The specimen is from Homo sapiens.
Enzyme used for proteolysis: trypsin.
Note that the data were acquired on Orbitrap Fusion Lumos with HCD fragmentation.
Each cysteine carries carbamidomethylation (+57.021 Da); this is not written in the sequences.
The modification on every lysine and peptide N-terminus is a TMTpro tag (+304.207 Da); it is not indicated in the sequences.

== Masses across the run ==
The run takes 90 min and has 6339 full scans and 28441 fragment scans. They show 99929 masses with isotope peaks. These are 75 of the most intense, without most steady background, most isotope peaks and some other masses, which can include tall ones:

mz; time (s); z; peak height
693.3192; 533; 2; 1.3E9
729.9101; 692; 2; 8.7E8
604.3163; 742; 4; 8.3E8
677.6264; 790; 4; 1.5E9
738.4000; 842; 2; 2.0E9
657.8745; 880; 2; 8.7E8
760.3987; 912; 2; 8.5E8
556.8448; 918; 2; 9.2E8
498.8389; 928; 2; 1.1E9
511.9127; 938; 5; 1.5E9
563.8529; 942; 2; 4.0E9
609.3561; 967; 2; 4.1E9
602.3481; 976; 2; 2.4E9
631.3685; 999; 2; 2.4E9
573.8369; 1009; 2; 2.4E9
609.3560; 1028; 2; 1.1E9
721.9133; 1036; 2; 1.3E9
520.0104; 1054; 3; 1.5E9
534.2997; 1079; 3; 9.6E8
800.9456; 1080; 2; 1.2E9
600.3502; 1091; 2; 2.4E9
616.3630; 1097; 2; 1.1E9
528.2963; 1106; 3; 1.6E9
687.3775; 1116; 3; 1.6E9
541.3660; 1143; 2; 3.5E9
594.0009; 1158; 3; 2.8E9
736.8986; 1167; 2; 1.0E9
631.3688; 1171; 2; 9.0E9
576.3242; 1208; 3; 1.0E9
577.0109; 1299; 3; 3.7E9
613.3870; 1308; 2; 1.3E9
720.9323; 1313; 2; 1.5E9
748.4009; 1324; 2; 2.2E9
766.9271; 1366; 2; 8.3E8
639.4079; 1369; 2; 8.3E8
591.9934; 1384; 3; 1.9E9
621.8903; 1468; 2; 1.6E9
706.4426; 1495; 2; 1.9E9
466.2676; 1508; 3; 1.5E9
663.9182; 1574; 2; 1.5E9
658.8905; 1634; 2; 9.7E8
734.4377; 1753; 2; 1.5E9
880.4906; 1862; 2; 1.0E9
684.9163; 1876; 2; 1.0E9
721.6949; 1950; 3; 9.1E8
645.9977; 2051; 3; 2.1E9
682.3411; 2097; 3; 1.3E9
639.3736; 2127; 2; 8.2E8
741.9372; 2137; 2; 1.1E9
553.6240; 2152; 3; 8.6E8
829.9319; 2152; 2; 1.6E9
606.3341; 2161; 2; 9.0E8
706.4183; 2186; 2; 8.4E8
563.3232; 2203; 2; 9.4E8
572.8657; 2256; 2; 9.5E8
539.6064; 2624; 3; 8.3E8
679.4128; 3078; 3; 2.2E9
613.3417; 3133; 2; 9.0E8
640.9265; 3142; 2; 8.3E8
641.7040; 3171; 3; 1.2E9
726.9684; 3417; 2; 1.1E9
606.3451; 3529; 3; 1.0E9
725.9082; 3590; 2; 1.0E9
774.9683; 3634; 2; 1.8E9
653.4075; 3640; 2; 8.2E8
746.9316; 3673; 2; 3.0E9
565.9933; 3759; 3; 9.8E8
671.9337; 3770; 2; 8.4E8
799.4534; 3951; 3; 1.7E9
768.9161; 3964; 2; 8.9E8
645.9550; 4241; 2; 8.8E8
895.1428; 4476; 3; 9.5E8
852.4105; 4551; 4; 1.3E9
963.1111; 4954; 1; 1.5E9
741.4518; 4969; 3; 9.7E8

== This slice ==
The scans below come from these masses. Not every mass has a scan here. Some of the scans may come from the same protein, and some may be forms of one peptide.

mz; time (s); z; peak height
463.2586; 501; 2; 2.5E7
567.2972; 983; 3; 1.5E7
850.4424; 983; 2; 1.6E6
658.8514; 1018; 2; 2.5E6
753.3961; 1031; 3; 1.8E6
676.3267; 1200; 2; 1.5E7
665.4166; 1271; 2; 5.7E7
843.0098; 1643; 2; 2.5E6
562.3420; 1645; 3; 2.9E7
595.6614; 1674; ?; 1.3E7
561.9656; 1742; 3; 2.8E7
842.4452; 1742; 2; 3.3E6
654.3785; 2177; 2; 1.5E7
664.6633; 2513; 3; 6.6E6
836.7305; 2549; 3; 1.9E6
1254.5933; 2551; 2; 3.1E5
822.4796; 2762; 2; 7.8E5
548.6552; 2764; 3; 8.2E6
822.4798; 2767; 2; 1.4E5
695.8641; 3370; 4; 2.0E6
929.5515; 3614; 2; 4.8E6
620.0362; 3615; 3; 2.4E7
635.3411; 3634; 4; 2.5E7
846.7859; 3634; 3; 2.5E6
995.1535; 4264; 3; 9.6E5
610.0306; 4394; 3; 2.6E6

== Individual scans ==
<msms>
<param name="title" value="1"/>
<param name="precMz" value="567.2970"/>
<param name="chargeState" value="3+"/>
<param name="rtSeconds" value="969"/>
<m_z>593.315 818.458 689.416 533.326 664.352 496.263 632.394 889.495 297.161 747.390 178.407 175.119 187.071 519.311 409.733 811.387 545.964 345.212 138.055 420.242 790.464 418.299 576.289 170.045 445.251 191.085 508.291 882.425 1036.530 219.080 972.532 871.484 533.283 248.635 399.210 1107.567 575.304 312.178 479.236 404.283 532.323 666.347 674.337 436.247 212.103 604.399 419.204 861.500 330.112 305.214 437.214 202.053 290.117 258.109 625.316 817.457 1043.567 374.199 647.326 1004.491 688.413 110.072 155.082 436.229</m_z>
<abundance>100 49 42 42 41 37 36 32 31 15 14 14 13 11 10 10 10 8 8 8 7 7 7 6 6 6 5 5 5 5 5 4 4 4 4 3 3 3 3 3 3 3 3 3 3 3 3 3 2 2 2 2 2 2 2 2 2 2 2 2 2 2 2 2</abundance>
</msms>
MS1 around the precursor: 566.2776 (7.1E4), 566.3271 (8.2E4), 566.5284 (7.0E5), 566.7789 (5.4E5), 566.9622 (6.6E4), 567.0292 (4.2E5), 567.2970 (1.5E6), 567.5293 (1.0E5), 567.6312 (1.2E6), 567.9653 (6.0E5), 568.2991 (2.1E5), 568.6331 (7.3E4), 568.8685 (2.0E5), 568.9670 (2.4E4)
Top candidate: LDVGEAM(ox)APPSHR
Estimated confidence: confident
Protein: Proline-, glutamic acid- and leucine-rich protein 1 (PELP1, Q8IZL8)
Explained peaks:
110.072 H immonium
175.119 y1
187.071 int GE
191.085 int AM(ox)-CO
219.080 int AM(ox)
248.635 y4(2+)
258.109 int GEA
290.117 int AM(ox)A
297.161 y5(2+)
305.214 intact tag
312.178 y2
399.210 y3
418.299 b1
419.204 int PPSH
479.236 y4-NH3
496.263 y4
533.326 b2
545.964 p-CH4SO(3+)
575.304 y5-H2O
576.289 y5-NH3
593.315 y5
604.399 a3
632.394 b3
647.326 y6-NH3
664.352 y6
689.416 b4
747.390 y7-CH4SO
790.464 a5
811.387 y7
818.458 b5
861.500 a6
871.484 b6-H2O
882.425 y8
889.495 b6
972.532 b7-CH4SO
1004.491 y10-CH4SO
1036.530 b7
1043.567 b8-CH4SO
1107.567 b8

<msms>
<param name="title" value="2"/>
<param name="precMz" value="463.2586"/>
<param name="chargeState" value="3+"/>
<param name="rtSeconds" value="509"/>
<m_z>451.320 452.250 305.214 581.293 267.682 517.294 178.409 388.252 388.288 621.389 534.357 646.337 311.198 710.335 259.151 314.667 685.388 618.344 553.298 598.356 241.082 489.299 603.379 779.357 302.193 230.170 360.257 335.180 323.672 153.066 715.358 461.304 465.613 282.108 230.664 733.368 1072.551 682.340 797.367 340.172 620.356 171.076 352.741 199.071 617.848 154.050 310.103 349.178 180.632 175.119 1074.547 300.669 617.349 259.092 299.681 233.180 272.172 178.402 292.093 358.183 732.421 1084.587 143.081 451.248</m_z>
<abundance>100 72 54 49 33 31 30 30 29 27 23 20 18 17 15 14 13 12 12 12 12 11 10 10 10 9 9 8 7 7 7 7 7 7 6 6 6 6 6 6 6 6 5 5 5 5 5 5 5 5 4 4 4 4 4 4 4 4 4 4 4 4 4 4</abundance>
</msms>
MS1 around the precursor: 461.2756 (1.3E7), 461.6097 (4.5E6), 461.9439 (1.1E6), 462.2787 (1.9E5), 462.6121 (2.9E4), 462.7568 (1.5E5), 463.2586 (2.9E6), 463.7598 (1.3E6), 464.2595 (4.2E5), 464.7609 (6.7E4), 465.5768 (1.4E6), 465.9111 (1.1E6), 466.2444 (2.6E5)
Top candidate: not identified

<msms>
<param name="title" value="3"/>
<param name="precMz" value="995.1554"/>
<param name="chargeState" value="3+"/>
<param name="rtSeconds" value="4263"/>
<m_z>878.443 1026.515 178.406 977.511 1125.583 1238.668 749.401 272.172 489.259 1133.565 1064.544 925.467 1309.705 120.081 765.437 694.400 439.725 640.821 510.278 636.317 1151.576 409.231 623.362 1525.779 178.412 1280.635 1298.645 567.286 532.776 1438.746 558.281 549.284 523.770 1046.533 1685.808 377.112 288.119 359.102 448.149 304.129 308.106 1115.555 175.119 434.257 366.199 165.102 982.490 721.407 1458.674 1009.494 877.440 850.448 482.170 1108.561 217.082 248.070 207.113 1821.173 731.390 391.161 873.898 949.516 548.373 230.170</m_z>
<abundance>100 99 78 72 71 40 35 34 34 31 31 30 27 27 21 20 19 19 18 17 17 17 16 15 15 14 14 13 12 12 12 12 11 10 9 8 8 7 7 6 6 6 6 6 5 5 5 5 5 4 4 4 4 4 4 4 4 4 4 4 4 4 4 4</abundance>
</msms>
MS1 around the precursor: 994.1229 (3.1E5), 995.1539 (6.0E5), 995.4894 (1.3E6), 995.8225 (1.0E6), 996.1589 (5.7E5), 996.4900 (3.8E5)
Top candidate: EDSLEVSSFCSEALVTCAALTHPR
Estimated confidence: confident
Protein: Proline-, glutamic acid- and leucine-rich protein 1 (PELP1, Q8IZL8)
Explained peaks:
120.081 F immonium
175.119 y1
217.082 int SE
248.070 int CS
272.172 y2
288.119 int SEA
308.106 int FC
359.102 int CSE-H2O
377.112 int CSE
409.231 y3
434.257 b1
448.149 int CSEA
482.170 int SSFC
510.278 y4
549.284 b2
623.362 y5
636.317 b3
694.400 y6
721.407 a4
731.390 b4-H2O
749.401 b4
765.437 y7
850.448 a5
878.443 b5
925.467 y8
949.516 a6
977.511 b6
1009.494 y9-NH3
1026.515 y9
1046.533 b7-H2O
1064.544 b7
1108.561 y10-NH3
1125.583 y10
1133.565 b8-H2O
1151.576 b8
1238.668 y11
1280.635 b9-H2O
1298.645 b9
1309.705 y12
1438.746 y13
1458.674 b10
1525.779 y14
1685.808 y15

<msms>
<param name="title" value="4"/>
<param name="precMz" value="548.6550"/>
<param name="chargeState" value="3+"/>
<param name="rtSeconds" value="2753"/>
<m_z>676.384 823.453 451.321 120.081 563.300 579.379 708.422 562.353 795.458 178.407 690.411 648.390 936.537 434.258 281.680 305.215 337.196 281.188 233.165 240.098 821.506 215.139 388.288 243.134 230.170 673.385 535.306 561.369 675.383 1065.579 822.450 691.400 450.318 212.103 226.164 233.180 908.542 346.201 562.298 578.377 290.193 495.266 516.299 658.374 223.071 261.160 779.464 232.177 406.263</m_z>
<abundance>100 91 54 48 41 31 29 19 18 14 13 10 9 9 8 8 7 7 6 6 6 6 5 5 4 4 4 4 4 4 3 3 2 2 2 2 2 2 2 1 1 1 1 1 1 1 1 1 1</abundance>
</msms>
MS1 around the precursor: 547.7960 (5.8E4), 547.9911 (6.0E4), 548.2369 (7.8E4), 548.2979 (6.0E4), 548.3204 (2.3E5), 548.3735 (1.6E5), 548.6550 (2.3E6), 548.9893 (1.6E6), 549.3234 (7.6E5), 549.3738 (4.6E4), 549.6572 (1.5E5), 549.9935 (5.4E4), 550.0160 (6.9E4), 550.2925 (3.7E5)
Top candidate: EELFIEQK
Estimated confidence: confident
Protein: U3 small nucleolar RNA-associated protein NOL7 (NOL7, Q9UMY1)
Explained peaks:
120.081 F immonium
215.139 int EL-CO
226.164 y1(2+)
233.165 int LF-CO
243.134 int EL
261.160 int LF
281.680 y2-NH3(2+)
290.193 y2(2+)
305.215 intact tag
346.201 y3-NH3(2+)
406.263 a1
434.258 b1
451.321 y1
535.306 a2
561.369 y2-H2O
562.353 y2-NH3
563.300 b2
579.379 y2
648.390 a3
658.374 b3-H2O
676.384 b3
690.411 y3-H2O
691.400 y3-NH3
708.422 y3
795.458 a4
821.506 y4
823.453 b4
908.542 a5
936.537 b5
1065.579 b6

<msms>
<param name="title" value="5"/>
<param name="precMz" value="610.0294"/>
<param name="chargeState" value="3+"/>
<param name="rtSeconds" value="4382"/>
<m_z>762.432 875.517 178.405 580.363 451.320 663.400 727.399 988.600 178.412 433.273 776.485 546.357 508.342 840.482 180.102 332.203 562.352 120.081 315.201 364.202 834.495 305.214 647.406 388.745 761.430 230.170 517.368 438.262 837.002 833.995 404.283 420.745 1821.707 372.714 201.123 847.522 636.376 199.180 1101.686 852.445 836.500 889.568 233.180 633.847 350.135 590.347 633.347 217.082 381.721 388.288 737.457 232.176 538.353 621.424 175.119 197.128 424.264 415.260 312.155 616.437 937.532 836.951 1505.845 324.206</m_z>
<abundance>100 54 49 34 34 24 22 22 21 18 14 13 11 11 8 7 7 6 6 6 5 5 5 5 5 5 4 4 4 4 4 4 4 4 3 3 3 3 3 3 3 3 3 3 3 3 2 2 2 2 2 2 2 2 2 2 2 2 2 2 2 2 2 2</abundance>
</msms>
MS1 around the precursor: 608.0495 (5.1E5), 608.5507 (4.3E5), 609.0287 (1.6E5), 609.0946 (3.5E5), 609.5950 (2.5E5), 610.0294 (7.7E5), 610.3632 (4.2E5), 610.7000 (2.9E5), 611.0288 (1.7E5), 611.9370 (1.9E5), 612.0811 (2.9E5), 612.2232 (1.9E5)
Top candidate: QLTDILLM(ox)EK
Estimated confidence: confident
Protein: Zinc finger SWIM domain-containing protein 7 (ZSWIM7, Q19AV6)
Explained peaks:
217.082 int TD
305.214 intact tag
332.203 y3-CH4SO(2+)
364.202 y3(2+)
388.745 y4-CH4SO(2+)
420.745 y4(2+)
433.273 b1
451.320 y1
546.357 b2
562.352 y2-H2O
580.363 y2
633.347 y8-NH3(2+)
633.847 y8-NH3(2+) iso1
647.406 b3
663.400 y3-CH4SO
727.399 y3
762.432 b4
776.485 y4-CH4SO
840.482 y4
847.522 a5
875.517 b5
889.568 y5-CH4SO
988.600 b6
1101.686 b7

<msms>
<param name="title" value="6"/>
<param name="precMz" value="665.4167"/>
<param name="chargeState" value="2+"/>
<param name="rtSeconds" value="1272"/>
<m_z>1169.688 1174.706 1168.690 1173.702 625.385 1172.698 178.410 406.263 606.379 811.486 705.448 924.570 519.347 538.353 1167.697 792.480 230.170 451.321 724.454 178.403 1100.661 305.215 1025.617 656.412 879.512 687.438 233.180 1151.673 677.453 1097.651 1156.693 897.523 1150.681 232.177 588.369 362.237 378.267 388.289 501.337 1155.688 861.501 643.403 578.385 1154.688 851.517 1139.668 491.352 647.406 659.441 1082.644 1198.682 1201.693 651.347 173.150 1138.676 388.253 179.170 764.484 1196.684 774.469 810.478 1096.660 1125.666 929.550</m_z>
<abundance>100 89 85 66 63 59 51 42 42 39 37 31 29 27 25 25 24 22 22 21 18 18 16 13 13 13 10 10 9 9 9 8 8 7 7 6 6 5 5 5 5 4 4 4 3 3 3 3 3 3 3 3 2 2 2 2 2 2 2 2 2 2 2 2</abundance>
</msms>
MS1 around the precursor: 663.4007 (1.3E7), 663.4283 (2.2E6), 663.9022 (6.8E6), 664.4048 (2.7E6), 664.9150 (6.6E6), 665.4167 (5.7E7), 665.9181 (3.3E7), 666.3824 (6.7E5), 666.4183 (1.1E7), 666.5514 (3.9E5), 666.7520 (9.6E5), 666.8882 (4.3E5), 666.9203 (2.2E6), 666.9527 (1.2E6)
Top candidate: TLSVSSK
Estimated confidence: confident
Protein: Proline-, glutamic acid- and leucine-rich protein 1 (PELP1, Q8IZL8)
Explained peaks:
305.215 intact tag
378.267 a1
406.263 b1
451.321 y1
491.352 a2
501.337 b2-H2O
519.347 b2
538.353 y2
578.385 a3
588.369 b3-H2O
606.379 b3
625.385 y3
656.412 p-H2O(2+)
677.453 a4
687.438 b4-H2O
705.448 b4
724.454 y4
764.484 a5
774.469 b5-H2O
792.480 b5
811.486 y5
851.517 a6
861.501 b6-H2O
879.512 b6
924.570 y6

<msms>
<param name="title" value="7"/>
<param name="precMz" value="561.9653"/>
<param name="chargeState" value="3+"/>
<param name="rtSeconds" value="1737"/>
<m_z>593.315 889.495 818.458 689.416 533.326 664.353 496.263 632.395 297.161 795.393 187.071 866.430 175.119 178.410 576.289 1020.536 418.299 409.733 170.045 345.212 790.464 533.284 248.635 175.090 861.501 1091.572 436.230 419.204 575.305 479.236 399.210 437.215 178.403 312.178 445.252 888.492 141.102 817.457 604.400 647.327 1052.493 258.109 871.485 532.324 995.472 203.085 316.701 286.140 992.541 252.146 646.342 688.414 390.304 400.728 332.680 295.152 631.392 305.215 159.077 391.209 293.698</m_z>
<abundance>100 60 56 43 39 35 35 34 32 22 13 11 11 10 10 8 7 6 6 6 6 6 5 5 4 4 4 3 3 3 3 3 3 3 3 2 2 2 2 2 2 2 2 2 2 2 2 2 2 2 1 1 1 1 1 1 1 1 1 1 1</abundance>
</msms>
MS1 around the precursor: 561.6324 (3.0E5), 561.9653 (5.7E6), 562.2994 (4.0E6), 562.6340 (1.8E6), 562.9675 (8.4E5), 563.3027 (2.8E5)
Compared with scan 1, the neutral mass is about 16.00 Da lighter. The peaks in common include that scan's y1, y2, y3, y4, y4(2+), y5, y5(2+) and y6. Shifted by that mass: scan 1's b7 to 1020.536, b8 to 1091.572, y7 to 795.393, y8 to 866.430.
Top candidate: LDVGEAMAPPSHR
Estimated confidence: confident
Protein: Proline-, glutamic acid- and leucine-rich protein 1 (PELP1, Q8IZL8)
Explained peaks:
159.077 int GE-CO
175.090 int AM-CO
175.119 y1
187.071 int GE
203.085 int AM
248.635 y4(2+)
258.109 int GEA
286.140 int VGE
295.152 y2-NH3
297.161 y5(2+)
305.215 intact tag
312.178 y2
332.680 y6(2+)
390.304 a1
399.210 y3
418.299 b1
419.204 int PPSH
479.236 y4-NH3
496.263 y4
533.326 b2
575.305 y5-H2O
576.289 y11(2+)
593.315 y5
604.400 a3
632.395 b3
646.342 y6-H2O
647.327 y6-NH3
664.353 y6
689.416 b4
790.464 a5
795.393 y7
818.458 b5
861.501 a6
866.430 y8
871.485 b6-H2O
889.495 b6
992.541 a7
995.472 y9
1020.536 b7
1052.493 y10
1091.572 b8

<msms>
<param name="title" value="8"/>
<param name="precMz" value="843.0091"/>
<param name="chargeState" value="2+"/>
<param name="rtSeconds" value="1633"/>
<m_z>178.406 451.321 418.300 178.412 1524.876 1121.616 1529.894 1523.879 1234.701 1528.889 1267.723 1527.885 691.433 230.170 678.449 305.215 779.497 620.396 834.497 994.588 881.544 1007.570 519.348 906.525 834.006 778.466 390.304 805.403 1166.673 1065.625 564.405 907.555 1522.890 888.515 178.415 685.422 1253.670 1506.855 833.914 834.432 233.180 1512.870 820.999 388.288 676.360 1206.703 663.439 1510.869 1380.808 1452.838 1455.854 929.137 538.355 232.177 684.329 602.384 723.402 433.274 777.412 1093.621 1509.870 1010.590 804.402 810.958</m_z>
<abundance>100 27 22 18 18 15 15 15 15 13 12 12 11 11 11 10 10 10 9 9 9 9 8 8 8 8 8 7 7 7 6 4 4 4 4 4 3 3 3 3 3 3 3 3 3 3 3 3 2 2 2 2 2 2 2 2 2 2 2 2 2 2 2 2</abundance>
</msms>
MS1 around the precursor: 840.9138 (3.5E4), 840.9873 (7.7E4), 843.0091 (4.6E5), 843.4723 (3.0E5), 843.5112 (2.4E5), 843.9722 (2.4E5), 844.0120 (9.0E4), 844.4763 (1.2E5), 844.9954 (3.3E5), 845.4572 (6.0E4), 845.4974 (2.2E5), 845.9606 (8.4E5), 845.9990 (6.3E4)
Top candidate: LTTASQTNIK
Estimated confidence: confident
Protein: U3 small nucleolar RNA-associated protein NOL7 (NOL7, Q9UMY1)
Explained peaks:
305.215 intact tag
390.304 a1
418.300 b1
451.321 y1
519.348 b2
564.405 y2
602.384 b3-H2O
620.396 b3
663.439 a4
678.449 y3
691.433 b4
778.466 b5
779.497 y4
834.006 p-H2O(2+)
834.497 p-NH3(2+)
888.515 b6-H2O
906.525 b6
907.555 y5
994.588 y6
1007.570 b7
1065.625 y7
1093.621 a8
1121.616 b8
1166.673 y8
1206.703 a9
1234.701 b9
1267.723 y9

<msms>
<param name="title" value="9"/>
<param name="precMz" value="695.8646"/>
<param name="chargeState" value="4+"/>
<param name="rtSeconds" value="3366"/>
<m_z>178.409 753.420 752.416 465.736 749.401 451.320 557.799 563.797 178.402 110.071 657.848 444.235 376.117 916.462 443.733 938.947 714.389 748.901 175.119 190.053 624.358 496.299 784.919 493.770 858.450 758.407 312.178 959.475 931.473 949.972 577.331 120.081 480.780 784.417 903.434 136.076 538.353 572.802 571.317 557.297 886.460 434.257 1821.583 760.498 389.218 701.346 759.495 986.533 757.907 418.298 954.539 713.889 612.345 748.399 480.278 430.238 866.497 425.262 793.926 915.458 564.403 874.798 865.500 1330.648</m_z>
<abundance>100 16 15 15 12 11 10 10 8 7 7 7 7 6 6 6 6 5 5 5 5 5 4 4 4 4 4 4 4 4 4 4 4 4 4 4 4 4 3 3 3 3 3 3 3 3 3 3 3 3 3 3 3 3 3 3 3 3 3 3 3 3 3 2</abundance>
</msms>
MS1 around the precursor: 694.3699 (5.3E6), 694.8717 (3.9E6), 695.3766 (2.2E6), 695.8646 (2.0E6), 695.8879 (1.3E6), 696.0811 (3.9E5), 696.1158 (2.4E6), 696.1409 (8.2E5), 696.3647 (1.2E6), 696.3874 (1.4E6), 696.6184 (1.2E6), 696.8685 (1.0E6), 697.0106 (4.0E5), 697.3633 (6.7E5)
Top candidate: LLLDEHGACLSAEDSLGAQALHR
Estimated confidence: probable
Protein: Ankyrin repeat domain-containing protein 16 (ANKRD16, Q6P6B7)
Explained peaks:
110.071 H immonium
175.119 y1
312.178 y2
418.298 b1
425.262 y3
496.299 y4
577.331 b8(2+)
624.358 y5
713.889 b10(2+)
748.399 b11-H2O(2+)
752.416 y7
759.495 b4
865.500 y8
866.497 y8 iso1

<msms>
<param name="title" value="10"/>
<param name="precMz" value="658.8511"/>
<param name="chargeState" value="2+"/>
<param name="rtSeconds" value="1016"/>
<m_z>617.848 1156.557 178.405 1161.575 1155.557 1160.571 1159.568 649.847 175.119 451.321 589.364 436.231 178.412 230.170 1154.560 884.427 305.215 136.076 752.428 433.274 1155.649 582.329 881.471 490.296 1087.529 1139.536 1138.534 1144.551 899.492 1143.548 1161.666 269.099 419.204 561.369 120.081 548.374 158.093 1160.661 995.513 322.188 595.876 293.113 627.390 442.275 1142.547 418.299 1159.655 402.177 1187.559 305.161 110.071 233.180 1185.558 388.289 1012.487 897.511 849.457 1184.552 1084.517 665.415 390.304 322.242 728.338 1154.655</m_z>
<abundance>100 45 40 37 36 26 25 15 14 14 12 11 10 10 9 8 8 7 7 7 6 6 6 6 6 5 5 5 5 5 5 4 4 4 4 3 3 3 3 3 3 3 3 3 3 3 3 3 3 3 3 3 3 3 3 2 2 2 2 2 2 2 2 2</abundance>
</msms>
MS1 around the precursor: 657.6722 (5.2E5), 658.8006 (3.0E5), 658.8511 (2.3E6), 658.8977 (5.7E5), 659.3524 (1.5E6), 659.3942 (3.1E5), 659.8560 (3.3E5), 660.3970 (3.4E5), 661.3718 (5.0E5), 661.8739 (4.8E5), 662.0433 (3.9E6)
Top candidate: QGVYENFR
Estimated confidence: confident
Protein: Rho guanine nucleotide exchange factor TIAM1 (TIAM1, Q13009)
Explained peaks:
120.081 F immonium
136.076 Y immonium
158.093 y1-NH3
175.119 y1
305.161 y2-NH3
305.215 intact tag
322.188 y2
419.204 y3-NH3
433.274 b1
436.231 y3
490.296 b2
561.369 a3
589.364 b3
649.847 p-H2O(2+)
728.338 y5
752.428 b4
881.471 b5
884.427 y7
995.513 b6

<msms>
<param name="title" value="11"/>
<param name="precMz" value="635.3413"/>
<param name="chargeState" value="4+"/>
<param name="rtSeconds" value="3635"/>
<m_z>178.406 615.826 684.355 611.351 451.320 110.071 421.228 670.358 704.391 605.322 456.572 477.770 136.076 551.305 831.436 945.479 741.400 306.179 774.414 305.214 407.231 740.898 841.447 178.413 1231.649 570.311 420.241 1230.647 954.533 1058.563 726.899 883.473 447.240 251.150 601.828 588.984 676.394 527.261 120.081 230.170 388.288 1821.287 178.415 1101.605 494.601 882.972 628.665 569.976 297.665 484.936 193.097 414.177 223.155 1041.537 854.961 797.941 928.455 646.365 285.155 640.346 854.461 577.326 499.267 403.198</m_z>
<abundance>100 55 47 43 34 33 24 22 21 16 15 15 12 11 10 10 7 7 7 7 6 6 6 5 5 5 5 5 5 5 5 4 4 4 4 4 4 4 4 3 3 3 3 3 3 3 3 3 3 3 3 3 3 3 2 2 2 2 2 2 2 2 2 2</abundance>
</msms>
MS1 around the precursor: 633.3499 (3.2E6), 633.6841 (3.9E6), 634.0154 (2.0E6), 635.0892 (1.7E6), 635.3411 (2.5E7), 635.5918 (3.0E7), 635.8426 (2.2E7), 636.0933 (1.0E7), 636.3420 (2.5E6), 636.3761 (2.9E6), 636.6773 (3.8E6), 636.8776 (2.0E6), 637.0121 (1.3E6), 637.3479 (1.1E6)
Top candidate: DGQVHLFEHILNGYCK
Estimated confidence: confident
Protein: WD repeat-containing protein 43 (WDR43, Q15061)
Explained peaks:
110.071 H immonium
120.081 F immonium
136.076 Y immonium
223.155 int HL-CO
251.150 int HL
285.155 int GQV
297.665 y2-NH3(2+)
305.214 intact tag
306.179 y2(2+)
414.177 int FEH
420.241 b1
421.228 b5(2+)
451.320 y1
456.572 b9(3+)
477.770 b6(2+)
527.261 int HLFE
551.305 b7(2+)
569.976 b12(3+)
570.311 b12(3+) iso1
577.326 a3
588.984 b13(3+)
605.322 b3
611.351 y2
615.826 b8(2+)
676.394 a4
684.355 b9(2+)
704.391 b4
740.898 b10(2+)
741.400 b10(2+) iso1
774.414 y3
831.436 y4
841.447 b5
854.461 b12(2+)
854.961 b12(2+) iso1
882.972 b13(2+)
883.473 b13(2+) iso1
928.455 y5-NH3
945.479 y5
954.533 b6
1041.537 y6-NH3
1058.563 y6
1101.605 b7
1230.647 b8
1231.649 b8 iso1

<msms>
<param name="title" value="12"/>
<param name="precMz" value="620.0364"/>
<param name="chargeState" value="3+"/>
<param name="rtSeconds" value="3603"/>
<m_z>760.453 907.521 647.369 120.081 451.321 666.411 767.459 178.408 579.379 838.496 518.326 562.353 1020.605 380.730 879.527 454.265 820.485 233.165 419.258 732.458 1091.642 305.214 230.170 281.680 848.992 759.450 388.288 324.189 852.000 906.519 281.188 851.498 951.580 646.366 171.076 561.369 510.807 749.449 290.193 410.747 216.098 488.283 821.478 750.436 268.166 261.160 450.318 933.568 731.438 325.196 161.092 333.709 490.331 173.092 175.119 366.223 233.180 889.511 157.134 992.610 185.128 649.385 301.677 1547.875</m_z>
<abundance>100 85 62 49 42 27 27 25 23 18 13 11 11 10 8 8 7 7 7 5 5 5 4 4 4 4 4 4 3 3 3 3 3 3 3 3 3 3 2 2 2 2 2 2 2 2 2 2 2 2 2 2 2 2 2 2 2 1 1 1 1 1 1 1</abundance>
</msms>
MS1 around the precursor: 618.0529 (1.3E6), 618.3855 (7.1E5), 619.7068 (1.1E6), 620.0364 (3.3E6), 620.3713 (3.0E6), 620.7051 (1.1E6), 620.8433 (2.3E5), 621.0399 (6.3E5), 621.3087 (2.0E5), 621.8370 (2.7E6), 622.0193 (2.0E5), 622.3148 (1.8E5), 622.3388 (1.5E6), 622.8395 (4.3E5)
Top candidate: NVELFIATSQK
Estimated confidence: confident
Protein: Condensin-2 complex subunit H2 (NCAPH2, Q6IBW4)
Explained peaks:
120.081 F immonium
157.134 int IA-CO
173.092 int AT
185.128 int IA
216.098 int SQ
233.165 int LF-CO
261.160 int LF
281.680 y2-NH3(2+)
290.193 y2(2+)
305.214 intact tag
325.196 y3-NH3(2+)
333.709 y3(2+)
410.747 y5-H2O(2+)
419.258 b1
451.321 y1
490.331 a2
518.326 b2
561.369 y2-H2O
562.353 y2-NH3
579.379 y2
647.369 b3
649.385 y3-NH3
666.411 y3
732.458 a4
749.449 y4-H2O
750.436 y4-NH3
760.453 b4
767.459 y4
820.485 y5-H2O
838.496 y5
879.527 a5
889.511 b5-H2O
907.521 b5
933.568 y6-H2O
951.580 y6
992.610 a6
1020.605 b6
1091.642 b7

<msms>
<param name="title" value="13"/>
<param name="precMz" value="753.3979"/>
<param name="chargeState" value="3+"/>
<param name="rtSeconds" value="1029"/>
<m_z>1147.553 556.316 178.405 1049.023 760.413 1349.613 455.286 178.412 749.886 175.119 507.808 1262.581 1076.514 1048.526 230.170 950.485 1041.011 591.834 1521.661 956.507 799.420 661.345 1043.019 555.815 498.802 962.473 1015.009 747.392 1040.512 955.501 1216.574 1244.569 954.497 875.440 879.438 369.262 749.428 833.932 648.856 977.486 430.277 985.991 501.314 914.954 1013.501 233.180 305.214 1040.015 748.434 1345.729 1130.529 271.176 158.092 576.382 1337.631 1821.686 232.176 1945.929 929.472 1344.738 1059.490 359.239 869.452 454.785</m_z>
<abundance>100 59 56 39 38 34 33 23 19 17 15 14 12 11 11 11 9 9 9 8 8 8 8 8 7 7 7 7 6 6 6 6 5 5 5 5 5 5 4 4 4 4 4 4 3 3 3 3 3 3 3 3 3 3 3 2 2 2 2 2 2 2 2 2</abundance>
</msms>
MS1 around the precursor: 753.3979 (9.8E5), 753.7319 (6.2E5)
Top candidate: KGDSN(deam)ANSDVCAAALR
Estimated confidence: confident
Protein: Proline-, glutamic acid- and leucine-rich protein 1 (PELP1, Q8IZL8)
Explained peaks:
158.092 y1-NH3
175.119 y1
271.176 y2-NH3
305.214 intact tag
359.239 y3
369.262 b1(2+)
430.277 y4
455.286 b3(2+)
498.802 b4(2+)
501.314 y5
556.316 b5(2+)
591.834 b6(2+)
648.856 b7(2+)
661.345 y6
747.392 p-H2O(3+)
749.886 b9(2+)
760.413 y7
799.420 b10(2+)
875.440 y8
879.438 b11(2+)
914.954 b12(2+)
962.473 y9
977.486 b14-NH3(2+)
985.991 b14(2+)
1059.490 y10-NH3
1076.514 y10
1130.529 y11-NH3
1147.553 y11
1244.569 y12-H2O
1262.581 y12
1349.613 y13
1521.661 y15

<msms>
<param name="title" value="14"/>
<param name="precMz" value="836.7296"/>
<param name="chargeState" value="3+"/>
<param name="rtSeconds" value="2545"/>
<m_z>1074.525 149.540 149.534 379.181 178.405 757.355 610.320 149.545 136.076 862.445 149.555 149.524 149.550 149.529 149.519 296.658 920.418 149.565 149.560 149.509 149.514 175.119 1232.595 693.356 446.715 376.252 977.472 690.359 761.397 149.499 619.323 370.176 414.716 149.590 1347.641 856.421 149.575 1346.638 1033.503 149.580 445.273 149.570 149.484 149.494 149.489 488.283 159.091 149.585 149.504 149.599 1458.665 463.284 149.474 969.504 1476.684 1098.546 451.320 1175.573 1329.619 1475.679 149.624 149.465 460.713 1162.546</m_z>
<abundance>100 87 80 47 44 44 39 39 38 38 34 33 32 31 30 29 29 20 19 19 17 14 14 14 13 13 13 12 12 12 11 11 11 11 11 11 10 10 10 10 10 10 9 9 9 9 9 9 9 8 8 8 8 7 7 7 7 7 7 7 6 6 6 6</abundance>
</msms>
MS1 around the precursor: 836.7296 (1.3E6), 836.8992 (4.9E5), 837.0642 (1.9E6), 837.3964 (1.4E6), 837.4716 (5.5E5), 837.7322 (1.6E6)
Top candidate: ASM(ox)M(ox)YLENGTPDTAAMALER
Estimated confidence: confident
Protein: Gamma-soluble NSF attachment protein (NAPG, Q99747)
Explained peaks:
136.076 Y immonium
175.119 y1
376.252 b1
445.273 b2-H2O
463.284 b2
488.283 y4
610.320 b3
619.323 y5
690.359 y6
693.356 b4-CH4SO
757.355 b4
761.397 y7
856.421 b5-CH4SO
862.445 y8
920.418 b5
969.504 b6-CH4SO
977.472 y9
1033.503 b6
1074.525 y10
1098.546 b7-CH4SO
1162.546 b7
1175.573 y11
1232.595 y12
1329.619 y13-NH3
1346.638 y13
1347.641 y13 iso1
1458.665 y14-NH3
1475.679 y14
1476.684 y14 iso1

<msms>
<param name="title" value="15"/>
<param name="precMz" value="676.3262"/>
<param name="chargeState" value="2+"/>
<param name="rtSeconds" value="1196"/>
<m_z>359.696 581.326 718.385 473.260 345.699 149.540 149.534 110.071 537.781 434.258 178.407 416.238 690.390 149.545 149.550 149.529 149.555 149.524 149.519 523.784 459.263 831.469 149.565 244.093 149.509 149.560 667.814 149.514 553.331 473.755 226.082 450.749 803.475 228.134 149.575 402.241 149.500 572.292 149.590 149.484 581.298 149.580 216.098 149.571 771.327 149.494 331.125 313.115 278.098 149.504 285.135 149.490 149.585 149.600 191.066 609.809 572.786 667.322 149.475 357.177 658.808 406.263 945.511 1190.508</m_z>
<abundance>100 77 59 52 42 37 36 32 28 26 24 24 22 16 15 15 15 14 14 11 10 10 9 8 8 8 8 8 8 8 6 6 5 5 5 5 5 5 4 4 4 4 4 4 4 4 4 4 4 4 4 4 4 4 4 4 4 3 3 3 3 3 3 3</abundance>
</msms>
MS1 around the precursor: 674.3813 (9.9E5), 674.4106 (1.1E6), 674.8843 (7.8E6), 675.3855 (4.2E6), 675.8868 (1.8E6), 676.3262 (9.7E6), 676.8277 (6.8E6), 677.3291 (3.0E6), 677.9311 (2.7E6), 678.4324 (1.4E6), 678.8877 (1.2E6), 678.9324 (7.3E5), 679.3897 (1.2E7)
Top candidate: not identified

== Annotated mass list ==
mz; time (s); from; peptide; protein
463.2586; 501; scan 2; unknown; -
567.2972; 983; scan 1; LDVGEAM(ox)APPSHR; PELP1
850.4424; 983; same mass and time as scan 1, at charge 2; LDVGEAM(ox)APPSHR; PELP1
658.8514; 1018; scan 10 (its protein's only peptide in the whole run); QGVYENFR; TIAM1 (rests on one peptide)
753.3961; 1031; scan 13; KGDSN(deam)ANSDVCAAALR; PELP1
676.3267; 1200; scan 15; unknown; -
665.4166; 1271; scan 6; TLSVSSK; PELP1
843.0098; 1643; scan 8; LTTASQTNIK; NOL7
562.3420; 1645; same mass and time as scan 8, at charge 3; LTTASQTNIK; NOL7
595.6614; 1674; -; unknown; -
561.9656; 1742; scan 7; LDVGEAMAPPSHR; PELP1
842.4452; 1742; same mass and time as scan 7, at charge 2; LDVGEAMAPPSHR; PELP1
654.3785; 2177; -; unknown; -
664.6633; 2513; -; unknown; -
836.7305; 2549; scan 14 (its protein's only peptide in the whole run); ASM(ox)M(ox)YLENGTPDTAAMALER; NAPG (rests on one peptide)
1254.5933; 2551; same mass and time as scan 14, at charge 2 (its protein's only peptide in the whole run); ASM(ox)M(ox)YLENGTPDTAAMALER; NAPG (rests on one peptide)
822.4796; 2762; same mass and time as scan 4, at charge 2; EELFIEQK; NOL7
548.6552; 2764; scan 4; EELFIEQK; NOL7
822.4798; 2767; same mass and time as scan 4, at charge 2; EELFIEQK; NOL7
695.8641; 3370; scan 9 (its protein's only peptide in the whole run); LLLDEHGACLSAEDSLGAQALHR; ANKRD16 (rests on one peptide)
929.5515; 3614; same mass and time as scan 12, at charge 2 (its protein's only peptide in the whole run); NVELFIATSQK; NCAPH2 (rests on one peptide)
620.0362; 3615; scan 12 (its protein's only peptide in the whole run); NVELFIATSQK; NCAPH2 (rests on one peptide)
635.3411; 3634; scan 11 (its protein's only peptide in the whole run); DGQVHLFEHILNGYCK; WDR43 (rests on one peptide)
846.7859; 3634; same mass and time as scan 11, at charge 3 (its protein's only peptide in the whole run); DGQVHLFEHILNGYCK; WDR43 (rests on one peptide)
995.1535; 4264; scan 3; EDSLEVSSFCSEALVTCAALTHPR; PELP1
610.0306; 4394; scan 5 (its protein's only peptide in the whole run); QLTDILLM(ox)EK; ZSWIM7 (rests on one peptide)

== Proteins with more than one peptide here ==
- Scans 1, 3, 6, 7 and 13: 4 peptides of Proline-, glutamic acid- and leucine-rich protein 1 (PELP1, Q8IZL8). These scans cover residues 348-354, 499-527 and 611-634 of its 1130 residues.
- Scans 4 and 8: 2 peptides of U3 small nucleolar RNA-associated protein NOL7 (NOL7, Q9UMY1). These scans cover residues 102-109 and 122-131 of its 257 residues.